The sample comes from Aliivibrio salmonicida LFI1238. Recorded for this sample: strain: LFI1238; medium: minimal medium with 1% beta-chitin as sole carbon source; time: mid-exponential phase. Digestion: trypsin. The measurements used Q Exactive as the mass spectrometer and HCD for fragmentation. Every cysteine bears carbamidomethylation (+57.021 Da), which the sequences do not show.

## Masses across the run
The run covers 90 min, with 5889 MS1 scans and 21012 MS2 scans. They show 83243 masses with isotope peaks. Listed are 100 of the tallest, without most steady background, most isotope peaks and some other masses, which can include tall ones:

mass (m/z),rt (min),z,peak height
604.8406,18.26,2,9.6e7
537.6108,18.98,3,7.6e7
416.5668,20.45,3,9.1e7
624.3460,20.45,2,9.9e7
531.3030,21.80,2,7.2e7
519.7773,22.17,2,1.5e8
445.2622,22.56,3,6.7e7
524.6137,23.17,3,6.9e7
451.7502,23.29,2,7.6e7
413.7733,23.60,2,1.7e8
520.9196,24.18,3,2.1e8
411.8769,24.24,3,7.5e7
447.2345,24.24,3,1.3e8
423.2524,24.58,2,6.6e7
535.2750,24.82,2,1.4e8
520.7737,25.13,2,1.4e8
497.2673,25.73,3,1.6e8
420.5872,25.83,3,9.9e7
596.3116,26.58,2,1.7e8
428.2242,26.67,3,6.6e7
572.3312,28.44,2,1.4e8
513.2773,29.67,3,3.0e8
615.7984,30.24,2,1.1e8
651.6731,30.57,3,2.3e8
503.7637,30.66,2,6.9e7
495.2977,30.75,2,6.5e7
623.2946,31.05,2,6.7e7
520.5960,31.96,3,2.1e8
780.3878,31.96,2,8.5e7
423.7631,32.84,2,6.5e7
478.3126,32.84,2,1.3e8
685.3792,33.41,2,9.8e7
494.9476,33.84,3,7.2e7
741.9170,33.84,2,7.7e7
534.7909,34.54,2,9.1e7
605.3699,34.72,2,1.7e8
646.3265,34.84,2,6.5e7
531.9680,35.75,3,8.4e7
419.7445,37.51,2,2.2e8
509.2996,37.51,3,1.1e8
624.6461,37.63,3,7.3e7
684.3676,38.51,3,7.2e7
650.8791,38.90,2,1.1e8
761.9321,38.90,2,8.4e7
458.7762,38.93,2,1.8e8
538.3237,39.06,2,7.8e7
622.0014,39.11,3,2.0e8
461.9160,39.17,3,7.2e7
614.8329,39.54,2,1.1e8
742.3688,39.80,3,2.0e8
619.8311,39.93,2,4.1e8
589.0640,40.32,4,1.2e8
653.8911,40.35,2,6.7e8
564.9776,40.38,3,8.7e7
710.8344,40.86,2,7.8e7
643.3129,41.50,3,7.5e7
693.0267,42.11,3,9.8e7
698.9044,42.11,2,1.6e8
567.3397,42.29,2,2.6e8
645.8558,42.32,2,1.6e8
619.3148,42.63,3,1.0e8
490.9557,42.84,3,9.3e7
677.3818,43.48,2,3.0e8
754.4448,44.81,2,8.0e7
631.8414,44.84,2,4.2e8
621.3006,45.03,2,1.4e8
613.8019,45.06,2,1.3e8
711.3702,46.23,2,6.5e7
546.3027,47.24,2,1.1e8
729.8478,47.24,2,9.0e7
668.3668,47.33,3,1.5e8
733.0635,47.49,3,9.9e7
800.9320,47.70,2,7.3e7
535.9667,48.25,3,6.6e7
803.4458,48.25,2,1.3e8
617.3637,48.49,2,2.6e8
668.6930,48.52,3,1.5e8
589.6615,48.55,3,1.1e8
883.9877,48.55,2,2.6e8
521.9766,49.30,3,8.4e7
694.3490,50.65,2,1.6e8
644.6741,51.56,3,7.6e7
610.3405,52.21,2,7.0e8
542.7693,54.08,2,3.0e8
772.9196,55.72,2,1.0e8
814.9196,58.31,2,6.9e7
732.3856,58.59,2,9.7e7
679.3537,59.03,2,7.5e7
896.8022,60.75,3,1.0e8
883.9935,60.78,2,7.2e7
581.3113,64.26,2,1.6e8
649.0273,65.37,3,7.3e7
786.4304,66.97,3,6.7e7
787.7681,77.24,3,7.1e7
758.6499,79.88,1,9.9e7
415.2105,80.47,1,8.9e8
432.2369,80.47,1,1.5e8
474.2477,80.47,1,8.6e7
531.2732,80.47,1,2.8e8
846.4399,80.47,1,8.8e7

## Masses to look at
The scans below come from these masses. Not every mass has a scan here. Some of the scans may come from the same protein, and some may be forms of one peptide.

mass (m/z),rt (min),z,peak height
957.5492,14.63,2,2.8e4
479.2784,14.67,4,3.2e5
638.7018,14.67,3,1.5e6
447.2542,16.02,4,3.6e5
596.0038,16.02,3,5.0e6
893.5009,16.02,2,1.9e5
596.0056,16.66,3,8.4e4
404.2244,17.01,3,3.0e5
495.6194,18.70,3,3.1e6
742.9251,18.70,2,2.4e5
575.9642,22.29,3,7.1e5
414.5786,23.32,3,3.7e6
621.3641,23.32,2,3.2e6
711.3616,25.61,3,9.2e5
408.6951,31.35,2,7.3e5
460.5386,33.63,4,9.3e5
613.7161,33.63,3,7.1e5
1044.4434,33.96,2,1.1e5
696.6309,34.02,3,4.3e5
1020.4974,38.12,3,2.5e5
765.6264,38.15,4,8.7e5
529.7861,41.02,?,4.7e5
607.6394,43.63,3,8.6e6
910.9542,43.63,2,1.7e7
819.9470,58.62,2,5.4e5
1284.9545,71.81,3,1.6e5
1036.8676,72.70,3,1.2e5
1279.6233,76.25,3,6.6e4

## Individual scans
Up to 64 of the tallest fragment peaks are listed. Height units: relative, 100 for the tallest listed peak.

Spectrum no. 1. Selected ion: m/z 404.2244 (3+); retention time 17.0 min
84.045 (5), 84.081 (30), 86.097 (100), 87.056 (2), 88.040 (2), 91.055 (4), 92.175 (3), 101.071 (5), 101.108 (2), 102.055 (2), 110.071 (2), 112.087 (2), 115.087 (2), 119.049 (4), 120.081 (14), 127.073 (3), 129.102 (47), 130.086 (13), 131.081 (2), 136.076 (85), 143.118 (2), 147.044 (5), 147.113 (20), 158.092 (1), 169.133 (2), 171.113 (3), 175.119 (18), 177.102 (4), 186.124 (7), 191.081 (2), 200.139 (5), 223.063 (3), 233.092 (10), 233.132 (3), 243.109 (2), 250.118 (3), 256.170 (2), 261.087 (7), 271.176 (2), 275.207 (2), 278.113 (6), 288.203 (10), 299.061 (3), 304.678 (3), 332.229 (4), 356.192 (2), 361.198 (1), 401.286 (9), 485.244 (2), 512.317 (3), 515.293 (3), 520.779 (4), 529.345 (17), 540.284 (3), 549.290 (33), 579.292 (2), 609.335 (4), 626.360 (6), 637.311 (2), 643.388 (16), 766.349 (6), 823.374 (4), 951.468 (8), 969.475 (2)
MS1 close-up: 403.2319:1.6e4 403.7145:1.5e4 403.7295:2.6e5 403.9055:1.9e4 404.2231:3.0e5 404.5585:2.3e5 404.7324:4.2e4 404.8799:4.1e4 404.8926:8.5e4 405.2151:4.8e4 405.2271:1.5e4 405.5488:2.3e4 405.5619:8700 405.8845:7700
Fragment matches: {"147.113": "y1 +K", "275.207": "y2 +K", "332.229": "y3 +G", "520.779": "y8^2", "549.290": "y9^2 +G", "171.113": "b2 +IG", "129.102": "y1-18", "130.086": "y1-17", "540.284": "y9-18^2", "143.118": "a2", "361.198": "int. GFR", "84.045": "E-18 immonium", "84.081": "K-17 immonium", "86.097": "L/I immonium", "101.108": "K immonium", "102.055": "E immonium", "112.087": "R-17 immonium", "120.081": "F immonium"}
Likeliest peptide: IGFRFEEGKK [99%]

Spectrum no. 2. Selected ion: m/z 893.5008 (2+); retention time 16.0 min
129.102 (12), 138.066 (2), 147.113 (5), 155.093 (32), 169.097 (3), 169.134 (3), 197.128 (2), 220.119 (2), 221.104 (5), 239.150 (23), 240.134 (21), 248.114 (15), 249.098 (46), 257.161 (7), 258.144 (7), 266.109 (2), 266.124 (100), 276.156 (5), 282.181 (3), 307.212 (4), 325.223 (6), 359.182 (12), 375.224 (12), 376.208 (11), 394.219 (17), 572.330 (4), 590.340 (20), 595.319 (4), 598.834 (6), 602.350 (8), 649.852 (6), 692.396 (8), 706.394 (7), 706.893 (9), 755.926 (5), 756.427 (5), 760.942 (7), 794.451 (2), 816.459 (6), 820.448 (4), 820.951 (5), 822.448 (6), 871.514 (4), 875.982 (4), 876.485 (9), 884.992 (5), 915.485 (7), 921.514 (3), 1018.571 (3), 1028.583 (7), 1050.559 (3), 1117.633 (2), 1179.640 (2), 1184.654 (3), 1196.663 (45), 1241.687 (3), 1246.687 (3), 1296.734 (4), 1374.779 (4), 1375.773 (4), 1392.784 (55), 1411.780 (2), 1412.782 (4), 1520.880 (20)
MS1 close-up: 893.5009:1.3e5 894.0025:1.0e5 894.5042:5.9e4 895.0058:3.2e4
Fragment matches: {"147.113": "y1 +K", "276.156": "y2 +E", "375.224": "y3 +V", "602.350": "y6 +GGI", "915.485": "y9 +GQQ", "1196.663": "y12 +PAL", "598.834": "y12^2", "1392.784": "y14 +PV", "1520.880": "y15 +K", "760.942": "y15^2", "266.124": "b2 +HQ", "394.219": "b3 +K", "590.340": "b5 +PV", "871.514": "b8 +PAL", "1184.654": "b11 +GQQ", "649.852": "b13^2 +GG", "1411.780": "b14 +I", "706.394": "b14^2", "755.926": "b15^2 +V", "820.448": "b16^2 +E", "129.102": "y1-18", "258.144": "y2-18", "1179.640": "y12-17", "1374.779": "y14-18", "816.459": "y16-17^2", "248.114": "b2-18", "249.098": "b2-17", "376.208": "b3-18", "572.330": "b5-18", "884.992": "prec-17^2", "169.097": "int. PA", "169.134": "int. PV-28", "197.128": "int. PV", "257.161": "int. QK", "282.181": "int. PAL", "325.223": "int. KPV", "595.319": "int. PALGQQ", "706.893": "b14^2 isotope", "756.427": "b15^2 isotope", "820.951": "b16^2 isotope", "1375.773": "y14-18 isotope"}
Likeliest peptide: HQKPVPALGQQGGIVEK [99%]

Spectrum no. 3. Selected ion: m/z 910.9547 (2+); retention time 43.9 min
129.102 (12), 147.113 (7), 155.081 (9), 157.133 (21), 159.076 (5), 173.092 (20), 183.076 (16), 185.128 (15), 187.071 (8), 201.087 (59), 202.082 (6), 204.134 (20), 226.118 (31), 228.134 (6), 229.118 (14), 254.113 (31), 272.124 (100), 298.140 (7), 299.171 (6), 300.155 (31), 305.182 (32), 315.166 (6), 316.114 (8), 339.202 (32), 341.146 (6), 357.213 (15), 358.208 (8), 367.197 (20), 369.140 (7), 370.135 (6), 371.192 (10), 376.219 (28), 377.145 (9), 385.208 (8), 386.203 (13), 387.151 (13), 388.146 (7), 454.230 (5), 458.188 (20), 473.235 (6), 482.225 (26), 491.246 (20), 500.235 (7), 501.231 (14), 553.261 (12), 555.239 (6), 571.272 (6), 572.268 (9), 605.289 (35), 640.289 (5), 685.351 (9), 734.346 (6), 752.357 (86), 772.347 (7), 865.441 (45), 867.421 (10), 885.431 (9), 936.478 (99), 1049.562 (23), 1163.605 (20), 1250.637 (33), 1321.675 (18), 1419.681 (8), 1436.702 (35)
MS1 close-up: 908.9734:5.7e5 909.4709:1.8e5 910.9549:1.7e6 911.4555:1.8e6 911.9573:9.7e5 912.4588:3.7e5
Fragment matches: {"147.113": "y1 +K", "204.134": "y2 +G", "305.182": "y3 +T", "376.219": "y4 +A", "491.246": "y5 +D", "605.289": "y6 +N", "752.357": "y7 +F", "865.441": "y8 +I", "936.478": "y9 +A", "1049.562": "y10 +I", "1163.605": "y11 +N", "1250.637": "y12 +S", "1321.675": "y13 +A", "1436.702": "y14 +D", "201.087": "b2 +EA", "272.124": "b3 +A", "385.208": "b4 +I", "500.235": "b5 +D", "571.272": "b6 +A", "772.347": "b8 +SN", "885.431": "b9 +I", "129.102": "y1-18", "358.208": "y4-18", "473.235": "y5-18", "734.346": "y7-18", "1419.681": "y14-17", "183.076": "b2-18", "254.113": "b3-18", "367.197": "b4-18", "482.225": "b5-18", "553.261": "b6-18", "640.289": "b7-18", "867.421": "b9-18", "173.092": "a2", "357.213": "a4", "157.133": "int. AI-28", "159.076": "int. AS", "185.128": "int. AI", "187.071": "int. DA", "202.082": "int. SN", "228.134": "int. NI", "229.118": "int. ID", "299.171": "int. NIA", "300.155": "int. AID", "315.166": "int. SNI", "371.192": "int. AAID", "377.145": "int. FND", "386.203": "int. ASNI", "388.146": "int. DASN"}
Likeliest peptide: EAAIDASNIAIFNDATGK [99%]

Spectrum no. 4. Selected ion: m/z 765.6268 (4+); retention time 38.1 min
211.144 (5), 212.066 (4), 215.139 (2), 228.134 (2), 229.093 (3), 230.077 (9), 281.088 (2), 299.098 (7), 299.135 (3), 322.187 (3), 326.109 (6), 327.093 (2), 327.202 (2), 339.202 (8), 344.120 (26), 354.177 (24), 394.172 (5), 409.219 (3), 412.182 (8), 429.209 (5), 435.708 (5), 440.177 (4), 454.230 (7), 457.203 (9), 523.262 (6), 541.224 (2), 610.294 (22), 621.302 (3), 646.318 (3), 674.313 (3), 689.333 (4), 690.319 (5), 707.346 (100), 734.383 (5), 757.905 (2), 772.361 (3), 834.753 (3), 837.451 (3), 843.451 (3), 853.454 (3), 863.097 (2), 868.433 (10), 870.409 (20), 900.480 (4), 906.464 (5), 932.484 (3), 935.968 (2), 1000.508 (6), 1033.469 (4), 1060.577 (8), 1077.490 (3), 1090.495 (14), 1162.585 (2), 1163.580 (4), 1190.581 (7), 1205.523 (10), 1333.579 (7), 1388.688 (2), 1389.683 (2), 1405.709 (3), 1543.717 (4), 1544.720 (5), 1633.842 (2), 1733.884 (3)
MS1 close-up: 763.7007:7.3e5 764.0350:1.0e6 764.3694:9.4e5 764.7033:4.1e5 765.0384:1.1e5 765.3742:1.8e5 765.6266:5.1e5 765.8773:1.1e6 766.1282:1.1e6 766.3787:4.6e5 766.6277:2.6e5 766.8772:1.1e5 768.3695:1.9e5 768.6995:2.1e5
Fragment matches: {"322.187": "y2 +FR", "409.219": "y3 +S", "523.262": "y4 +N", "610.294": "y5 +S", "707.346": "y6 +P", "354.177": "y6^2", "870.409": "y7 +Y", "435.708": "y7^2", "1033.469": "y8 +Y", "1090.495": "y9 +G", "1205.523": "y10 +D", "1333.579": "y11 +Q", "1543.717": "y13 +PI", "772.361": "y13^2", "834.753": "y21^3", "868.433": "y22^3 +T", "230.077": "b3 +DGG", "344.120": "b4 +N", "457.203": "b5 +I", "1077.490": "b10", "1190.581": "b11 +L", "1388.688": "b13 +PT", "689.333": "y6-18", "690.319": "y6-17", "212.066": "b3-18", "326.109": "b4-18", "327.093": "b4-17", "440.177": "b5-17", "541.224": "b6-17", "429.209": "a5", "1162.585": "a11", "211.144": "int. LP", "215.139": "int. IT", "228.134": "int. NI", "229.093": "int. GGN", "299.135": "int. PSN", "327.202": "int. PTK", "339.202": "int. PIQ", "454.230": "int. PIQD", "674.313": "int. PIQDGY", "1389.683": "b13 isotope", "1544.720": "y13 isotope"}
Likeliest peptide: DGGNITTFDRLPTKPIQDGYYPSNSFR [99%]

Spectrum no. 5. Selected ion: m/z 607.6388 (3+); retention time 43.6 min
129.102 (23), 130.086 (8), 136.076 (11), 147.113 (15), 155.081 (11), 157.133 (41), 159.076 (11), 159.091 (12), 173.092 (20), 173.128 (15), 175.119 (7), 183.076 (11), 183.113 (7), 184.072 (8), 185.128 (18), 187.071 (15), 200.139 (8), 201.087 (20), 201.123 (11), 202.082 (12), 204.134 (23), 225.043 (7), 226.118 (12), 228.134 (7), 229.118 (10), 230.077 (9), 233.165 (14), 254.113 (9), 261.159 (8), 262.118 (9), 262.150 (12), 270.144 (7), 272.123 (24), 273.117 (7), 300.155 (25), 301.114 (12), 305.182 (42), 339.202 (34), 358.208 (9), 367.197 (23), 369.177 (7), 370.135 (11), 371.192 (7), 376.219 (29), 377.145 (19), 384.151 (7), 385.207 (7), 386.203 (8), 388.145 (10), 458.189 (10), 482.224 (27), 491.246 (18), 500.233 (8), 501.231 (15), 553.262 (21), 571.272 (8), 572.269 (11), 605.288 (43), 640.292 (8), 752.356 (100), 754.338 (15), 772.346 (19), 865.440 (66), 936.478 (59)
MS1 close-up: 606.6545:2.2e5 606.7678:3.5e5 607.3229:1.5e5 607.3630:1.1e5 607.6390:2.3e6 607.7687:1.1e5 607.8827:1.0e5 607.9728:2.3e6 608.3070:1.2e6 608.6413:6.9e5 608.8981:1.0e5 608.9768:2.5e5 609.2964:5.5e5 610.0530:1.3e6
Same neutral mass as scan 3, at another charge and at about the same time. The peaks in common include that scan's y2, y3, y4, y5, y6, y7, y8 and y9.
Fragment matches: {"147.113": "y1 +K", "204.134": "y2 +G", "305.182": "y3 +T", "376.219": "y4 +A", "491.246": "y5 +D", "605.288": "y6 +N", "752.356": "y7 +F", "865.440": "y8 +I", "936.478": "y9 +A", "201.087": "b2 +EA", "272.123": "b3 +A", "385.207": "b4 +I", "500.233": "b5 +D", "571.272": "b6 +A", "772.346": "b8 +SN", "129.102": "y1-18", "130.086": "y1-17", "358.208": "y4-18", "183.076": "b2-18", "254.113": "b3-18", "367.197": "b4-18", "482.224": "b5-18", "553.262": "b6-18", "640.292": "b7-18", "754.338": "b8-18", "173.092": "a2", "157.133": "int. AI-28", "159.076": "int. AS", "184.072": "int. SN-18", "185.128": "int. AI", "187.071": "int. DA", "200.139": "int. NI-28", "201.123": "int. ID-28", "202.082": "int. SN", "228.134": "int. NI", "229.118": "int. ID", "230.077": "int. ND", "233.165": "int. IF-28", "261.159": "int. IF", "262.118": "int. FN", "273.117": "int. ASN", "300.155": "int. AID", "301.114": "int. NDA", "371.192": "int. AAID", "377.145": "int. FND", "386.203": "int. ASNI", "388.145": "int. DASN"}
Likeliest peptide: EAAIDASNIAIFNDATGK [99%]

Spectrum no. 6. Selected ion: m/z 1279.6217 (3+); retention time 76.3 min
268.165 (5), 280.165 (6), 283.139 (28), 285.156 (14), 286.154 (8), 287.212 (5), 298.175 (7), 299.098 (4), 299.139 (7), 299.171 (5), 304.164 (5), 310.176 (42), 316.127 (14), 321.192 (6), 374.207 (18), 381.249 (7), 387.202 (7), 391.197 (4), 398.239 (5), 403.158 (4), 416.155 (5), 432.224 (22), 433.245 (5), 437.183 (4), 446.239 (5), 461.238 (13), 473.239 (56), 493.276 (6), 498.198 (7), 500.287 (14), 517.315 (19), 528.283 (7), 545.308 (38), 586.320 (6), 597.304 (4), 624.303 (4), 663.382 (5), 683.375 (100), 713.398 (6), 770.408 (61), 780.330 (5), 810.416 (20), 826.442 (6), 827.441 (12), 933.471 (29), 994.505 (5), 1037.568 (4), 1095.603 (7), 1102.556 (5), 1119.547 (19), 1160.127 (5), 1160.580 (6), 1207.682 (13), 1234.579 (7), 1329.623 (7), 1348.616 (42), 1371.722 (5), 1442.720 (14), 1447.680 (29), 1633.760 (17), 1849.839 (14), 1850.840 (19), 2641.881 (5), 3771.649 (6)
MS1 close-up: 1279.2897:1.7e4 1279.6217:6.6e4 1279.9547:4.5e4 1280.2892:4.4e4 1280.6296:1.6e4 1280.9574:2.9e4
Fragment matches: {"310.176": "y2 +YK", "473.239": "y3 +Y", "586.320": "y4 +I", "683.375": "y5 +P", "770.408": "y6 +S", "933.471": "y7 +Y", "1119.547": "y8 +W", "1234.579": "y9 +D", "1348.616": "y10 +N", "1447.680": "y11 +V", "1633.760": "y12 +W", "1849.839": "y14 +SE", "304.164": "b3 +FVG", "432.224": "b4 +Q", "545.308": "b5 +L", "713.398": "b7 +PA", "827.441": "b8 +N", "1037.568": "b10 +PL", "1207.682": "b12 +GI", "285.156": "y4-17^2", "286.154": "b3-18", "528.283": "b5-17", "810.416": "b8-17", "517.315": "a5", "268.165": "int. PLG", "280.165": "int. SPI-18", "283.139": "int. PAN", "298.175": "int. SPI", "299.171": "int. GQL", "316.127": "int. EW", "374.207": "int. PIY", "381.249": "int. PLGI", "391.197": "int. GIYG", "398.239": "int. VGQL", "403.158": "int. SEW", "416.155": "int. NDW", "437.183": "int. WYS", "461.238": "int. YSPI", "493.276": "int. PANPL", "1850.840": "y14 isotope"}
Likeliest peptide: FVGQLPANPLGIYGMSNNISEWVNDWYSPIYYK as its M+1 isotope [85%]; alternatively FVGQLPANPLGIYGMSN[Deamidated]NISEWVNDWYSPIYYK [5%]; alternatively FVGQLPANPLGIYGMSNN[Deamidated]ISEWVNDWYSPIYYK [5%]
The 1 Da shift has two readings: isotope or deamidation.

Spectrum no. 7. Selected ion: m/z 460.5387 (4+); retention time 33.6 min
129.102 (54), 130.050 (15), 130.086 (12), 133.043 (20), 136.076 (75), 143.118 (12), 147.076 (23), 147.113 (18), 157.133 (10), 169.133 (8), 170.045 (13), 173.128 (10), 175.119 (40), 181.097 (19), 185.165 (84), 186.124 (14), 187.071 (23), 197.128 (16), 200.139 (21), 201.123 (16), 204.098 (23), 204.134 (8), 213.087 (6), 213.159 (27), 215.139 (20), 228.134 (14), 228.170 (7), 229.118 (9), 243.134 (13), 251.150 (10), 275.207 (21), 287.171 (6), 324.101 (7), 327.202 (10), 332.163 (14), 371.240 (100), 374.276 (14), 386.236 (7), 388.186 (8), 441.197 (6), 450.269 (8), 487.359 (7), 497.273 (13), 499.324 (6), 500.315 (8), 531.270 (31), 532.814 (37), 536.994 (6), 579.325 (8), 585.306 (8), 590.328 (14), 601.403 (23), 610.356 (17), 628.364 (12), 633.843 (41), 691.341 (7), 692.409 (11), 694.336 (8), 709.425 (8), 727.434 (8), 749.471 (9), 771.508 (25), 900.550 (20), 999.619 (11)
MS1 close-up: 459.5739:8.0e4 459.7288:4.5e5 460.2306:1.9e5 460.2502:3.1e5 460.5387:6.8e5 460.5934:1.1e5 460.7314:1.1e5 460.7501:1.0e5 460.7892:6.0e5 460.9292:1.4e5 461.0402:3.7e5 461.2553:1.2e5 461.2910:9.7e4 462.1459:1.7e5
Fragment matches: {"147.113": "y1 +K", "275.207": "y2 +K", "374.276": "y3 +V", "487.359": "y4 +L", "601.403": "y5 +N", "771.508": "y7 +GI", "900.550": "y8 +E", "999.619": "y9 +V", "500.315": "y9^2", "749.471": "y14^2", "213.159": "b2 +VL", "628.364": "b6", "727.434": "b7 +V", "129.102": "y1-18", "130.086": "y1-17", "610.356": "b6-18", "709.425": "b7-18", "185.165": "a2", "287.171": "int. TGK", "327.202": "int. NLV", "386.236": "int. TGKV"}
Likeliest peptide: VLETGKVIVEGINLVKK [99%]

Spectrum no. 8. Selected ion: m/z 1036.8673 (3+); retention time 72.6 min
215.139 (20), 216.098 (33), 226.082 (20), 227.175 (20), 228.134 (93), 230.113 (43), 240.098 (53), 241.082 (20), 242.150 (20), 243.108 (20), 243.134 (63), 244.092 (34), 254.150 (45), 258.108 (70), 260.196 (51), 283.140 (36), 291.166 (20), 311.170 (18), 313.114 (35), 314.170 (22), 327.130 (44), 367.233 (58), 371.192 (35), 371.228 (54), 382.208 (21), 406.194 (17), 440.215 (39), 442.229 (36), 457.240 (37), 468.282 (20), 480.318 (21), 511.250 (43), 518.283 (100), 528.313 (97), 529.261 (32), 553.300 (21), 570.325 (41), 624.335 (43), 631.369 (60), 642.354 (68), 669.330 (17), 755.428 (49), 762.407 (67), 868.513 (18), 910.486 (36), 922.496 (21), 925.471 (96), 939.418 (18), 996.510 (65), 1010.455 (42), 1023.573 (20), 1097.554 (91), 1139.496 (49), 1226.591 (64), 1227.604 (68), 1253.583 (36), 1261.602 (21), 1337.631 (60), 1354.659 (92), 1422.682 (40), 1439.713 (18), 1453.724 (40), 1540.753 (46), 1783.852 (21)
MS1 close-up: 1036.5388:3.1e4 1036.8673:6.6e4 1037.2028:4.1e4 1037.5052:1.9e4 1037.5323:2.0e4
Fragment matches: no assignments
Likeliest peptide: unknown

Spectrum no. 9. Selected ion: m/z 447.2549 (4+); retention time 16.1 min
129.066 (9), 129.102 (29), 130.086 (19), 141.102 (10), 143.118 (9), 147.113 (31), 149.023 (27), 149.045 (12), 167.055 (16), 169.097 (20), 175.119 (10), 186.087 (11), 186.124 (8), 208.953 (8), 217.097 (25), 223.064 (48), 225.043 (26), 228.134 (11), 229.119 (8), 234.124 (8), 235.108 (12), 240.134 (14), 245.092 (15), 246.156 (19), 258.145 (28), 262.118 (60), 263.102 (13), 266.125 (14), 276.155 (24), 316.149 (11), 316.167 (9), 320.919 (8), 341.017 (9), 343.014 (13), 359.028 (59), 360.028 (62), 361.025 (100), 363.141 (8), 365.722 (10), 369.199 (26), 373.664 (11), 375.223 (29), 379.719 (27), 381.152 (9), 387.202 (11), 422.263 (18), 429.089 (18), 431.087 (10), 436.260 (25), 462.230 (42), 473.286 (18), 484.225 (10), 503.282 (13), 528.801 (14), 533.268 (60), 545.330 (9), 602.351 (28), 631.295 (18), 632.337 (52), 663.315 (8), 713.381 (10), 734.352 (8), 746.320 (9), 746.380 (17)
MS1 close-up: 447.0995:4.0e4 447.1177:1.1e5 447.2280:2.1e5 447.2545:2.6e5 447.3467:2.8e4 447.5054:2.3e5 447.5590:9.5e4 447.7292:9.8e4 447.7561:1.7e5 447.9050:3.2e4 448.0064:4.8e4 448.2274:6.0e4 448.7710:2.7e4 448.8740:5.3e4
The same neutral mass as scan 2, in a different charge state and at about the same time. The peaks in common include scan 2's b2, y1, y2, y3 and y6.
Fragment matches: {"147.113": "y1 +K", "276.155": "y2 +E", "375.223": "y3 +V", "545.330": "y5 +GI", "602.351": "y6 +G", "266.125": "b2 +HQ", "379.719": "b7^2", "436.260": "b8^2 +L", "528.801": "b10^2 +GQ", "129.102": "y1-18", "130.086": "y1-17", "258.145": "y2-18", "713.381": "y7-17"}
Likeliest peptide: HQKPVPALGQQGGIVEK [99%]

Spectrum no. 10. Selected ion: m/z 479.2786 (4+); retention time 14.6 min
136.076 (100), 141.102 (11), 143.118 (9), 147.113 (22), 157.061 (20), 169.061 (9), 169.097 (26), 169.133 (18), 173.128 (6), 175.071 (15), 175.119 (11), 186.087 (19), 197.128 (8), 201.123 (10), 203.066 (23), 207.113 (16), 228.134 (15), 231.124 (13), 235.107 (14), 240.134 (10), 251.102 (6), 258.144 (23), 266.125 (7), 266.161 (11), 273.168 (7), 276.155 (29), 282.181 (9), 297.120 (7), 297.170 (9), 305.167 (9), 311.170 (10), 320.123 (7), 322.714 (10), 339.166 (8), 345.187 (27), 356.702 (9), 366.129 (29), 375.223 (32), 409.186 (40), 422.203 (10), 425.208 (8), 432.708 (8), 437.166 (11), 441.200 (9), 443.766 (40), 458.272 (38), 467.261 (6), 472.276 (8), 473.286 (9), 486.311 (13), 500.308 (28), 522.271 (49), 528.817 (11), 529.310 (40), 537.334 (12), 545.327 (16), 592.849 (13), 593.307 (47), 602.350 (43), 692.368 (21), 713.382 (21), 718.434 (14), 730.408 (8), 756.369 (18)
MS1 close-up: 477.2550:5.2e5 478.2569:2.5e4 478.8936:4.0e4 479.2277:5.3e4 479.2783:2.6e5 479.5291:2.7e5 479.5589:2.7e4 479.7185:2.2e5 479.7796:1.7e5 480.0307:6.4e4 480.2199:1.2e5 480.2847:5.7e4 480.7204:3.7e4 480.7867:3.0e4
Relative to scan 9, the neutral mass is about 128.09 Da heavier. Recurring here: that scan's y1, y2, y3, y5 and y6. Moved by the same mass, divided by the ion's charge: scan 9's b7^2 to 443.766 (b8^2 here), b8^2 to 500.308 (b9^2 here), b10^2 to 592.849 (b11^2 here).
Fragment matches: {"147.113": "y1 +K", "276.155": "y2 +E", "375.223": "y3 +V", "545.327": "y5 +GI", "273.168": "y5^2", "602.350": "y6 +G", "730.408": "y7 +Q", "266.161": "b2 +KH", "718.434": "b6", "443.766": "b8^2 +PA", "500.308": "b9^2 +L", "528.817": "b10^2 +G", "592.849": "b11^2 +Q", "258.144": "y2-18", "713.382": "y7-17", "356.702": "y7-18^2", "228.134": "int. GGI", "282.181": "int. PAL", "467.261": "int. PALGQ"}
Likeliest peptide: KHQKPVPALGQQGGIVEK [99%]
Apparently also in the isolation window: SDYAISM[Oxidation]R, 2+, precursor 479.72. Ions: y1 175.119, b2 203.066, b3 366.129, y3 409.186, b4 437.166, y4 522.271, y5 593.307, y6 756.369

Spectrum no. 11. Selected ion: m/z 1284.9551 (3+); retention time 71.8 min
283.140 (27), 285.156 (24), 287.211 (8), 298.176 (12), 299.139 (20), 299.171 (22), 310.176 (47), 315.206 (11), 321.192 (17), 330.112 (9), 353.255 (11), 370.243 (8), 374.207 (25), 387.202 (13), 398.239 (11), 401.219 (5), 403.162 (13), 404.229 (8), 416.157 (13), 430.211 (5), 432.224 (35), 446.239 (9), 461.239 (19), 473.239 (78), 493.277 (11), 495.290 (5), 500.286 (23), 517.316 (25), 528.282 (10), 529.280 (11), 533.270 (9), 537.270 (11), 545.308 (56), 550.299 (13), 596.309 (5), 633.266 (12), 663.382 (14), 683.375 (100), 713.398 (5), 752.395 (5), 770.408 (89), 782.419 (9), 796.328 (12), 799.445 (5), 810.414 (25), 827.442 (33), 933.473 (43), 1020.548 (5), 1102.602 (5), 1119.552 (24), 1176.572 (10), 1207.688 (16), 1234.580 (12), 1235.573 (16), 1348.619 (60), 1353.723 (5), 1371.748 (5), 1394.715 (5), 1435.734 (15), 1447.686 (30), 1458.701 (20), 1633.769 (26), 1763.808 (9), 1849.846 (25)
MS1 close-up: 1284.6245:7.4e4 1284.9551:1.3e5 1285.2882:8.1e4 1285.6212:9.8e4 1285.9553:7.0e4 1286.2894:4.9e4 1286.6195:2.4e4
Fragment matches: {"310.176": "y2 +YK", "473.239": "y3 +Y", "683.375": "y5 +PI", "770.408": "y6 +S", "933.473": "y7 +Y", "1119.552": "y8 +W", "1234.580": "y9 +D", "1348.619": "y10 +N", "1447.686": "y11 +V", "1633.769": "y12 +W", "1849.846": "y14 +SE", "432.224": "b4", "545.308": "b5 +L", "713.398": "b7 +PA", "827.442": "b8 +N", "1207.688": "b12", "285.156": "y4-17^2", "752.395": "y6-18", "528.282": "b5-17", "810.414": "b8-17", "1020.548": "b10-17", "1353.723": "b13-17", "404.229": "a4", "517.316": "a5", "799.445": "a8", "283.140": "int. PAN", "298.176": "int. SPI", "299.171": "int. GQL", "374.207": "int. PIY", "398.239": "int. VGQL", "403.162": "int. SEW", "416.157": "int. NDW", "461.239": "int. YSPI", "493.277": "int. PANPL", "537.270": "int. PIYY", "550.299": "int. PANPLG", "1235.573": "y9 isotope"}
Likeliest peptide: FVGQLPANPLGIYGM[Oxidation]SNNISEWVNDWYSPIYYK as its M+1 isotope [95%]

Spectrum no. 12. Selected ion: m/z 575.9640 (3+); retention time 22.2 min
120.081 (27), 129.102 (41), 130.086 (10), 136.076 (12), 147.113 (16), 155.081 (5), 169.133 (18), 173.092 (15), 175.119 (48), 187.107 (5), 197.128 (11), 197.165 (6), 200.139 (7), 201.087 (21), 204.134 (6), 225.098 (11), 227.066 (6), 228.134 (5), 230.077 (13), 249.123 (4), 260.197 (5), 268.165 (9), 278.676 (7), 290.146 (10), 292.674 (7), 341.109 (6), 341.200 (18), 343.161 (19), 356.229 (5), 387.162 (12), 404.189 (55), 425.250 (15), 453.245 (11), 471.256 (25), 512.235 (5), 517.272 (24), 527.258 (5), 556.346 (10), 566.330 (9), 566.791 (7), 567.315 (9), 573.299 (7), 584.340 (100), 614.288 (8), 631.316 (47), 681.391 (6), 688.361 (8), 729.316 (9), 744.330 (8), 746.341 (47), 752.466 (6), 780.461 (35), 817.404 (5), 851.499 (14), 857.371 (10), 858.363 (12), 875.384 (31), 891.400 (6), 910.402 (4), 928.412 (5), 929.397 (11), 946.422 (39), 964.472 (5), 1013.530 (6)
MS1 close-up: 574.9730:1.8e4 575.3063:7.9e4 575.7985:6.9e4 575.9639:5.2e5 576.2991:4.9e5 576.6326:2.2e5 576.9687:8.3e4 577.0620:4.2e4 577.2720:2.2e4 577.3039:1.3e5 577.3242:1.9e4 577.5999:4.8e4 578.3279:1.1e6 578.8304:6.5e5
Fragment matches: {"175.119": "y1 +R", "290.146": "y2 +D", "404.189": "y3 +N", "517.272": "y4 +I", "631.316": "y5 +N", "746.341": "y6 +D", "875.384": "y7 +E", "946.422": "y8 +A", "356.229": "b3 +KIN", "471.256": "b4 +D", "584.340": "b5 +L", "292.674": "b5^2", "681.391": "b6 +P", "341.200": "b6^2", "780.461": "b7 +V", "851.499": "b8 +A", "387.162": "y3-17", "614.288": "y5-17", "729.316": "y6-17", "857.371": "y7-18", "858.363": "y7-17", "928.412": "y8-18", "929.397": "y8-17", "453.245": "b4-18", "566.330": "b5-18", "567.315": "b5-17", "556.346": "a5", "752.466": "a7", "169.133": "int. PV-28", "173.092": "int. AE-28", "197.128": "int. PV", "200.139": "int. IN-28", "201.087": "int. AE", "228.134": "int. IN", "230.077": "int. ND", "268.165": "int. PVA", "343.161": "int. IND", "512.235": "int. PVAED"}
Likeliest peptide: KINDLPVAEDNINDR [99%]

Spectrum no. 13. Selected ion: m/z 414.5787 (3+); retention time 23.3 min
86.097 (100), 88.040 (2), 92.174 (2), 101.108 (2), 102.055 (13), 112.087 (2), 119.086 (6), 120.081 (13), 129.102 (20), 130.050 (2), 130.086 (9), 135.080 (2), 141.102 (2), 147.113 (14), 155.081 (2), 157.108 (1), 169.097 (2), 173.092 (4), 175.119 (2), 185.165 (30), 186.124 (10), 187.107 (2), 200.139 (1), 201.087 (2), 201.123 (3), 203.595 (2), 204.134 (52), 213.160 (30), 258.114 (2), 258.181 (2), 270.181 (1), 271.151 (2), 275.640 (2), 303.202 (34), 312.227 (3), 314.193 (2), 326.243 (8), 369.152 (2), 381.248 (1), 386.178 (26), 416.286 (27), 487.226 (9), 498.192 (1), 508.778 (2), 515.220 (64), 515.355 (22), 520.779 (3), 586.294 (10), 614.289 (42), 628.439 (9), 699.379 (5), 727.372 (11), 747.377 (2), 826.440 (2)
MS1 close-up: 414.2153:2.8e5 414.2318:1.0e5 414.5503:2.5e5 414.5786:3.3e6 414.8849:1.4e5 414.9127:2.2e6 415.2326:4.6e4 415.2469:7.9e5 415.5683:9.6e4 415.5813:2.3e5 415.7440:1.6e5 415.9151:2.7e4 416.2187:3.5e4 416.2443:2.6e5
Fragment matches: {"147.113": "y1 +K", "204.134": "y2 +G", "303.202": "y3 +V", "416.286": "y4 +L", "515.355": "y5 +V", "258.181": "y5^2", "628.439": "y6 +I", "271.151": "b2 +RN", "386.178": "b3 +D", "515.220": "b4 +E", "258.114": "b4^2", "614.289": "b5 +V", "727.372": "b6 +I", "826.440": "b7 +V", "129.102": "y1-18", "130.086": "y1-17", "186.124": "y2-18", "187.107": "y2-17", "369.152": "b3-17", "498.192": "b4-17", "487.226": "a4", "586.294": "a5", "699.379": "a6", "185.165": "int. VI-28", "213.160": "int. VI", "270.181": "int. LVG", "312.227": "int. VIV", "326.243": "int. IVL", "86.097": "L/I immonium", "88.040": "D immonium", "101.108": "K immonium", "102.055": "E immonium", "112.087": "R-17 immonium"}
Likeliest peptide: RNDEVIVLVGK [99%]

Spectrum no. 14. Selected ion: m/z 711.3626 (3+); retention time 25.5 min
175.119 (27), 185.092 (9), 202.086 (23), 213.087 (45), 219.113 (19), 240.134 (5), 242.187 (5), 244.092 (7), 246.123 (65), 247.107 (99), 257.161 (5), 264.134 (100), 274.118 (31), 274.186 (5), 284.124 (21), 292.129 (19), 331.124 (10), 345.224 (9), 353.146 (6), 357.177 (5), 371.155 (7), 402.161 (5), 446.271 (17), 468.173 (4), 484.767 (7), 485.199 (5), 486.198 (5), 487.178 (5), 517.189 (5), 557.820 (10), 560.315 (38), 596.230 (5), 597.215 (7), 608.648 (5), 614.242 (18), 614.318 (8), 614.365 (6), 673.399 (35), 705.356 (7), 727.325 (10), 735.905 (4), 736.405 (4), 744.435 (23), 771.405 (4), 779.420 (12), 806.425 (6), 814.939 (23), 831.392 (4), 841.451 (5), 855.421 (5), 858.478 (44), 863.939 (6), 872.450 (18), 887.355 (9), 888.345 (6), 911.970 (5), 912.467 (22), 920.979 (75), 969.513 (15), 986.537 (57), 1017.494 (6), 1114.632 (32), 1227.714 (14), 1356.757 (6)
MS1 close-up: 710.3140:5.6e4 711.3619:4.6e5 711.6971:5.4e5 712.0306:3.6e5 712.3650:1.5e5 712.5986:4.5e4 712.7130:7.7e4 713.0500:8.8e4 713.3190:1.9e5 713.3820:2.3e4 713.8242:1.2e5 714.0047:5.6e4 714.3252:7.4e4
Fragment matches: {"175.119": "y1 +R", "274.186": "y2 +V", "345.224": "y3 +A", "446.271": "y4 +T", "560.315": "y5 +N", "673.399": "y6 +L", "744.435": "y7 +A", "858.478": "y8 +N", "986.537": "y9 +Q", "1114.632": "y10 +K", "557.820": "y10^2", "1227.714": "y11 +L", "614.365": "y11^2", "1356.757": "y12 +E", "735.905": "y13^2 +N", "779.420": "y14^2 +S", "814.939": "y15^2 +A", "872.450": "y16^2 +D", "920.979": "y17^2 +P", "614.318": "y17^3", "292.129": "b2 +QY", "257.161": "y2-17", "841.451": "y8-17", "969.513": "y9-17", "484.767": "y9-18^2", "806.425": "y15-17^2", "863.939": "y16-17^2", "911.970": "y17-18^2", "912.467": "y17-17^2", "274.118": "b2-18", "486.198": "b4-18", "487.178": "b4-17", "887.355": "b8-18", "264.134": "a2", "705.356": "prec-18^3", "185.092": "int. PD-28", "213.087": "int. PD", "242.187": "int. LK", "244.092": "int. NE", "284.124": "int. PDA", "331.124": "int. SNE", "357.177": "int. NEL", "371.155": "int. PDAS", "402.161": "int. ASNE", "485.199": "int. PDASN", "614.242": "int. PDASNE", "736.405": "y13^2 isotope"}
Likeliest peptide: QYPDASNELKQNALNTAVR [99%]

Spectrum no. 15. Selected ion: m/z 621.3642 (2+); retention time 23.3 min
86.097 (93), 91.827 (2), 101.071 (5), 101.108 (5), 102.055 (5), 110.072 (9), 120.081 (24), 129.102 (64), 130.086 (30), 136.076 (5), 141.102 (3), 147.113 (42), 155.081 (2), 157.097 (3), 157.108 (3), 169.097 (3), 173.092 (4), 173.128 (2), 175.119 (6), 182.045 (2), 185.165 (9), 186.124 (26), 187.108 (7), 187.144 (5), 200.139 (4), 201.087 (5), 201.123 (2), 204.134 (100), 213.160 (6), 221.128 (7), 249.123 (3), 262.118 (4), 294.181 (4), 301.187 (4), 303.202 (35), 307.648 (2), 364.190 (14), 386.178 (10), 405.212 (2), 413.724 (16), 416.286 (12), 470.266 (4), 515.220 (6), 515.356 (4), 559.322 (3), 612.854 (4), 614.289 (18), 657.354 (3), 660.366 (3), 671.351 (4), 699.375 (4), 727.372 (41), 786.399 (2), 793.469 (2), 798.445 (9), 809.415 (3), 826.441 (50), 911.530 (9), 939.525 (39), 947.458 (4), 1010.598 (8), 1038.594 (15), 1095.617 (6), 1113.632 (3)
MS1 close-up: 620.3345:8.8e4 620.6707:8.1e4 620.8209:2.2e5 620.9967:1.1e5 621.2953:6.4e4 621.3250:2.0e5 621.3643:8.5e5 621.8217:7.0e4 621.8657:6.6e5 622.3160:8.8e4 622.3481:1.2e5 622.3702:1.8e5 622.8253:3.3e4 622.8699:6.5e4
Same neutral mass as scan 13, in a different charge state and at about the same time. Recurring here: scan 13's b5, b6, b7, y1, y2, y3, y4 and y5.
Fragment matches: {"147.113": "y1 +K", "204.134": "y2 +G", "303.202": "y3 +V", "416.286": "y4 +L", "515.356": "y5 +V", "386.178": "b3 +RND", "515.220": "b4 +E", "614.289": "b5 +V", "307.648": "b5^2", "727.372": "b6 +I", "364.190": "b6^2", "826.441": "b7 +V", "413.724": "b7^2", "939.525": "b8 +L", "470.266": "b8^2", "1038.594": "b9 +V", "1095.617": "b10 +G", "129.102": "y1-18", "130.086": "y1-17", "186.124": "y2-18", "187.108": "y2-17", "809.415": "b7-17", "405.212": "b7-17^2", "699.375": "a6", "798.445": "a7", "911.530": "a8", "1010.598": "a9", "612.854": "prec-17^2", "157.097": "int. VG", "185.165": "int. VI-28", "213.160": "int. VI", "86.097": "L/I immonium", "101.108": "K immonium", "102.055": "E immonium"}
Likeliest peptide: RNDEVIVLVGK [99%]

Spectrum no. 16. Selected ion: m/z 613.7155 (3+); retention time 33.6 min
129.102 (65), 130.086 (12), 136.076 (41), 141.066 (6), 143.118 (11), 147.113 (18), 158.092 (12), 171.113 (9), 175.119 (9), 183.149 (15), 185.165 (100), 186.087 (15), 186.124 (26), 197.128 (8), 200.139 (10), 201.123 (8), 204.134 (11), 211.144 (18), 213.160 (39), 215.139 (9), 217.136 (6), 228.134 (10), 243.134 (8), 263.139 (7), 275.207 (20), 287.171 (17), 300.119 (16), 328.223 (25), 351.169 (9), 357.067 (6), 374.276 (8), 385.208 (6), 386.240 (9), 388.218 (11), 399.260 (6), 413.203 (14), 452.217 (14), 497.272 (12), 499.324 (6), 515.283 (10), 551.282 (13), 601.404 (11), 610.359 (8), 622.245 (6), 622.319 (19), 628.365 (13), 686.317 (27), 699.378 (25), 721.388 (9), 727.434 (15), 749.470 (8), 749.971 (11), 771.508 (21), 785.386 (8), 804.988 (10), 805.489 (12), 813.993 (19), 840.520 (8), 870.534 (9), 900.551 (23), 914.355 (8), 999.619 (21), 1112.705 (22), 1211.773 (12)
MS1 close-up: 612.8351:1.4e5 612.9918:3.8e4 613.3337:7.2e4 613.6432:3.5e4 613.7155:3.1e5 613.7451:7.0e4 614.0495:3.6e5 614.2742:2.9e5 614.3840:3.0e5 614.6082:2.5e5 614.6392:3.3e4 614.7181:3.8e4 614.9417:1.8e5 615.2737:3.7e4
The same neutral mass as scan 7, at another charge and at about the same time. Shared peaks include that scan's y1, y2, y3, y5, y7, y8, y9 and y14^2.
Fragment matches: {"147.113": "y1 +K", "275.207": "y2 +K", "374.276": "y3 +V", "601.404": "y5 +NL", "771.508": "y7 +GI", "900.551": "y8 +E", "999.619": "y9 +V", "1112.705": "y10 +I", "1211.773": "y11 +V", "749.470": "y14^2 +TGK", "813.993": "y15^2 +E", "870.534": "y16^2 +L", "213.160": "b2 +VL", "628.365": "b6", "727.434": "b7 +V", "840.520": "b8 +I", "129.102": "y1-18", "130.086": "y1-17", "804.988": "y15-18^2", "610.359": "b6-18", "185.165": "a2", "143.118": "int. GI-28", "171.113": "int. GI", "186.124": "int. GK", "200.139": "int. IN-28", "215.139": "int. LE-28", "228.134": "int. IN", "243.134": "int. LE", "287.171": "int. TGK", "386.240": "int. TGKV", "749.971": "y14^2 isotope", "805.489": "y15-18^2 isotope"}
Likeliest peptide: VLETGKVIVEGINLVKK [99%]
Apparently also in the isolation window: NADYTGYEAAVAYTM[Oxidation]GK, 3+, precursor 614.27. Ions: b2 186.087, y2 204.134, y3 351.169, y4 452.217, b6 622.245, y6 686.317, y7 785.386, b8 914.355

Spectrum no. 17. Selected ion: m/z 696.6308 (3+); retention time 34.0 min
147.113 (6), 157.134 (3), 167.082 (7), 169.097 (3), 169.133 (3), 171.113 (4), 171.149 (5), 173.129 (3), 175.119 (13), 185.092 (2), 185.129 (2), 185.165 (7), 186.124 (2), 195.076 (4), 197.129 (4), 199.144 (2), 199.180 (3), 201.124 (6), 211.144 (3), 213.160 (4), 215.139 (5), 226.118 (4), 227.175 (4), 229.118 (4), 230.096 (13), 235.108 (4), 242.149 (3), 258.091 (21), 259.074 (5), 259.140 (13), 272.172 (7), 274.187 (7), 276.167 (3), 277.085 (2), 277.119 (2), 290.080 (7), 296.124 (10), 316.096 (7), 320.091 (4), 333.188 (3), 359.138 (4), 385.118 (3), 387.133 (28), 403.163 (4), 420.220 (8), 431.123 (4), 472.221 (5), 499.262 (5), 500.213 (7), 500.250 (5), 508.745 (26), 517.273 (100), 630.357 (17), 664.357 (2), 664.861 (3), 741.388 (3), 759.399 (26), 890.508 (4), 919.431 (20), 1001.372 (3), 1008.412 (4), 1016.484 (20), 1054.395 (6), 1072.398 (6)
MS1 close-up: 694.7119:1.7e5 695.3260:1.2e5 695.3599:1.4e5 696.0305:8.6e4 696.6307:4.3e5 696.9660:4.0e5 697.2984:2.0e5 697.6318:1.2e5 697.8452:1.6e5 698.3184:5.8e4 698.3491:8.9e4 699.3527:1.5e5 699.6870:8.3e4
Fragment matches: {"175.119": "y1 +R", "276.167": "y2 +T", "333.188": "y3 +G", "420.220": "y4 +S", "517.273": "y5 +P", "259.140": "y5^2", "630.357": "y6 +I", "759.399": "y7 +E", "919.431": "y8 +C", "1016.484": "y9 +P", "508.745": "y9^2", "1001.372": "b10", "1072.398": "b11 +A", "499.262": "y5-18", "500.250": "y5-17", "741.388": "y7-18", "1008.412": "b11-64", "1054.395": "b11-18", "167.082": "int. PS-18", "169.097": "int. AP", "185.092": "int. PS", "211.144": "int. IP", "226.118": "int. GAP", "230.096": "int. PC-28", "235.108": "int. SF", "258.091": "int. PC", "259.074": "int. EM[Oxidation]-18", "277.085": "int. EM[Oxidation]", "277.119": "int. FE", "290.080": "int. CE", "320.091": "int. M[Oxidation]GD", "387.133": "int. PCE", "403.163": "int. CEI", "500.213": "int. PCEI"}
Likeliest peptide: GGSFEM[Oxidation]GDFGAPCEIPSGTR [99%]

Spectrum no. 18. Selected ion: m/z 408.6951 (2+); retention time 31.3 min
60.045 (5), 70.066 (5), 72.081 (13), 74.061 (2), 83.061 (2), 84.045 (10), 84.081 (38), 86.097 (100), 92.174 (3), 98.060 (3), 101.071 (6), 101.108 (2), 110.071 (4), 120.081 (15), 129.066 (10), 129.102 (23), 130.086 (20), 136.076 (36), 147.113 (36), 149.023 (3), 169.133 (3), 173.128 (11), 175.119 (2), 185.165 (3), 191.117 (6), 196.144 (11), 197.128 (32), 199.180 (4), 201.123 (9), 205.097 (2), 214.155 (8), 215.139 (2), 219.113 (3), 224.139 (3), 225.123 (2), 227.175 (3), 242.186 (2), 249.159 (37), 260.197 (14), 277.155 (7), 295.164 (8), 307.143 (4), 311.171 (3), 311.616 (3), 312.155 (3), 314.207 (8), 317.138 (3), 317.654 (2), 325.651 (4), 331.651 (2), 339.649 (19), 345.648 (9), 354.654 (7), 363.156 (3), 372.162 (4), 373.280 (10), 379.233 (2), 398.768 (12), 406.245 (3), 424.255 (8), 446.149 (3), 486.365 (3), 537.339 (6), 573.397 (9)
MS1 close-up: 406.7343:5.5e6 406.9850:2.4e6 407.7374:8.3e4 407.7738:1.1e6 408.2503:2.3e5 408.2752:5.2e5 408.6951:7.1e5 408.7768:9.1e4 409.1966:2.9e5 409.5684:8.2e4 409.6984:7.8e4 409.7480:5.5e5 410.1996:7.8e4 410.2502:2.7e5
Fragment matches: no assignments
Likeliest peptide: unknown

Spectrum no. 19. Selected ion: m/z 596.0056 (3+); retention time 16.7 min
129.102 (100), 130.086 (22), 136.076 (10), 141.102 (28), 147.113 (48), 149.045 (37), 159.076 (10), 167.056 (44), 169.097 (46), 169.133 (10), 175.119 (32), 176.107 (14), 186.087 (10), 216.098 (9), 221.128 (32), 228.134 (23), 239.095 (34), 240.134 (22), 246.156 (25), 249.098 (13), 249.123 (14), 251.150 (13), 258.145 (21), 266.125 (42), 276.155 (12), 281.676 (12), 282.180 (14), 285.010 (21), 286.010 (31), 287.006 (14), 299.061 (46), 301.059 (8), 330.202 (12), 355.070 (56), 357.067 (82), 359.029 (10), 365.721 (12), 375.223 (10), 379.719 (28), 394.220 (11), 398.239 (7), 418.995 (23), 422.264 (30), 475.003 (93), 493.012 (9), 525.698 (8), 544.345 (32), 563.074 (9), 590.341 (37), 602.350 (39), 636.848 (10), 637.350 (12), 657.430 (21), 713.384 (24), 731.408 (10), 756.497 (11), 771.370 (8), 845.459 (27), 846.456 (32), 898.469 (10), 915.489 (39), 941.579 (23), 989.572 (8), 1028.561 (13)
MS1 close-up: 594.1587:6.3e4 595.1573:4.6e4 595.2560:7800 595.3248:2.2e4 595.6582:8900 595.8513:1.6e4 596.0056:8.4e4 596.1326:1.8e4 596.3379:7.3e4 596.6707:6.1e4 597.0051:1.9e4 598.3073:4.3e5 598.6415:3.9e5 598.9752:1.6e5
The same neutral mass as scan 9, at another charge. The peaks in common include scan 9's b2, b7^2, y1, y2, y3 and y6.
Fragment matches: {"147.113": "y1 +K", "276.155": "y2 +E", "375.223": "y3 +V", "602.350": "y6 +GGI", "915.489": "y9 +GQQ", "266.125": "b2 +HQ", "394.220": "b3 +K", "590.341": "b5 +PV", "379.719": "b7^2 +PA", "129.102": "y1-18", "130.086": "y1-17", "258.145": "y2-18", "713.384": "y7-17", "898.469": "y9-17", "249.098": "b2-17", "228.134": "int. GGI", "282.180": "int. PAL"}
Likeliest peptide: HQKPVPALGQQGGIVEK [99%]

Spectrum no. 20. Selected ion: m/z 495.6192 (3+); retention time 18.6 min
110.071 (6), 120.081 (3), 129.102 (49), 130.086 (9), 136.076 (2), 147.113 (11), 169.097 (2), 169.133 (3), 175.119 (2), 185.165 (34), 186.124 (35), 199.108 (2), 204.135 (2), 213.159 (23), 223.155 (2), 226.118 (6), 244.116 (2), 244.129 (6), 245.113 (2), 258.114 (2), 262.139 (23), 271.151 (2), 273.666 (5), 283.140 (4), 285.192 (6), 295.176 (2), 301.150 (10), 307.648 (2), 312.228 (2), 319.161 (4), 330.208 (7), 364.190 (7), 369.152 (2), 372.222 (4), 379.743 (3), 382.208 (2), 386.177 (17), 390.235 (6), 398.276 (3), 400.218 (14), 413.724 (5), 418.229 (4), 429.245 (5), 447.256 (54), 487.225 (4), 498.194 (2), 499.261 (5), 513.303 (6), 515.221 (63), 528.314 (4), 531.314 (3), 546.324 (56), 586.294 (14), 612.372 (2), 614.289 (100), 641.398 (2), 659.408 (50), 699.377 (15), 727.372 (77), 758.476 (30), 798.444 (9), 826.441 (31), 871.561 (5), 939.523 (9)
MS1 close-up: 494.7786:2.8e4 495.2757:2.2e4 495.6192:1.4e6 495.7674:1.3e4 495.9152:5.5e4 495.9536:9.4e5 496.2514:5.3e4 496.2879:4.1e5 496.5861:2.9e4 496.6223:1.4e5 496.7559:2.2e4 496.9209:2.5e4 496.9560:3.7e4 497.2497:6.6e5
Compared with scan 13, this peptide measures about 243.12 Da heavier. Shared peaks include that scan's b2, b3, b4, b4^2, b5, b6, b7 and y1. Moved by the same mass, divided by the ion's charge: scan 13's y2 to 447.256 (y4 here), y3 to 546.324 (y5 here), y4 to 659.408 (y6 here), y5 to 758.476 (y7 here), y5^2 to 379.743 (y7^2 here).
Fragment matches: {"147.113": "y1 +K", "262.139": "y2 +D", "390.235": "y3 +K", "447.256": "y4 +G", "546.324": "y5 +V", "273.666": "y5^2", "659.408": "y6 +L", "330.208": "y6^2", "758.476": "y7 +V", "379.743": "y7^2", "871.561": "y8 +I", "271.151": "b2 +RN", "386.177": "b3 +D", "515.221": "b4 +E", "258.114": "b4^2", "614.289": "b5 +V", "307.648": "b5^2", "727.372": "b6 +I", "364.190": "b6^2", "826.441": "b7 +V", "413.724": "b7^2", "939.523": "b8 +L", "129.102": "y1-18", "130.086": "y1-17", "244.129": "y2-18", "245.113": "y2-17", "372.222": "y3-18", "429.245": "y4-18", "528.314": "y5-18", "641.398": "y6-18", "369.152": "b3-17", "498.194": "b4-17", "487.225": "a4", "586.294": "a5", "699.377": "a6", "798.444": "a7", "185.165": "int. VI-28", "186.124": "int. GK", "213.159": "int. VI", "285.192": "int. VGK", "301.150": "int. GKD", "312.228": "int. VIV", "398.276": "int. LVGK", "400.218": "int. VGKD"}
Likeliest peptide: RNDEVIVLVGKDK [99%]

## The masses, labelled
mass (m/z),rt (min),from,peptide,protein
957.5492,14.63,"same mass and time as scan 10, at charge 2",KHQKPVPALGQQGGIVEK,rplX
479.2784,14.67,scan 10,KHQKPVPALGQQGGIVEK,rplX
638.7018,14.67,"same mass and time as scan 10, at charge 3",KHQKPVPALGQQGGIVEK,rplX
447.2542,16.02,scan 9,HQKPVPALGQQGGIVEK,rplX
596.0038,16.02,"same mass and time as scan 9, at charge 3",HQKPVPALGQQGGIVEK,rplX
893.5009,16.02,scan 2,HQKPVPALGQQGGIVEK,rplX
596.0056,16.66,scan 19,HQKPVPALGQQGGIVEK,rplX
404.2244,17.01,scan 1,IGFRFEEGKK,rplX
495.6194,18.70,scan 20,RNDEVIVLVGKDK,rplX
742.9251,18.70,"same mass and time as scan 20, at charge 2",RNDEVIVLVGKDK,rplX
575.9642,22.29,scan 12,KINDLPVAEDNINDR,Exported protein (B6ENI8)
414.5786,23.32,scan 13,RNDEVIVLVGK,rplX
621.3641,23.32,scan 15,RNDEVIVLVGK,rplX
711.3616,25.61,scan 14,QYPDASNELKQNALNTAVR,Exported protein (B6ENI8)
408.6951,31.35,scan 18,unknown,-
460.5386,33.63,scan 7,VLETGKVIVEGINLVKK,rplX
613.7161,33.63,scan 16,VLETGKVIVEGINLVKK,rplX
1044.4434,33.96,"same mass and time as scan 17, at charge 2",GGSFEM[Oxidation]GDFGAPCEIPSGTR,Exported protein (B6ENI8)
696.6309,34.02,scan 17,GGSFEM[Oxidation]GDFGAPCEIPSGTR,Exported protein (B6ENI8)
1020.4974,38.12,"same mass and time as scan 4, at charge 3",DGGNITTFDRLPTKPIQDGYYPSNSFR,Exported protein (B6ENI8)
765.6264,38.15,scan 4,DGGNITTFDRLPTKPIQDGYYPSNSFR,Exported protein (B6ENI8)
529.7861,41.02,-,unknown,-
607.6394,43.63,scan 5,EAAIDASNIAIFNDATGK,rplX
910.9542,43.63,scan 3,EAAIDASNIAIFNDATGK,rplX
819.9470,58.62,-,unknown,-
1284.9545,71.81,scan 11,FVGQLPANPLGIYGM[Oxidation]SNNISEWVNDWYSPIYYK as its M+1 isotope,Exported protein (B6ENI8)
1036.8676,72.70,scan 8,unknown,-
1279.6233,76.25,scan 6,FVGQLPANPLGIYGMSNNISEWVNDWYSPIYYK as its M+1 isotope,Exported protein (B6ENI8)

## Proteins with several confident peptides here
- Scans 1, 2, 3, 5, 7, 9, 10, 13, 15, 16, 19 and 20: 7 peptides of Large ribosomal subunit protein uL24 (rplX, B6EPT6). These scans cover residues 7-19, 28-79 and 83-92 of its 105 residues.
- Scans 4, 6, 11, 12, 14 and 17: 5 peptides of Exported protein (VSAL_I1793, B6ENI8). These scans cover residues 47-65, 75-94, 144-158, 264-296 and 316-342 of its 354 residues.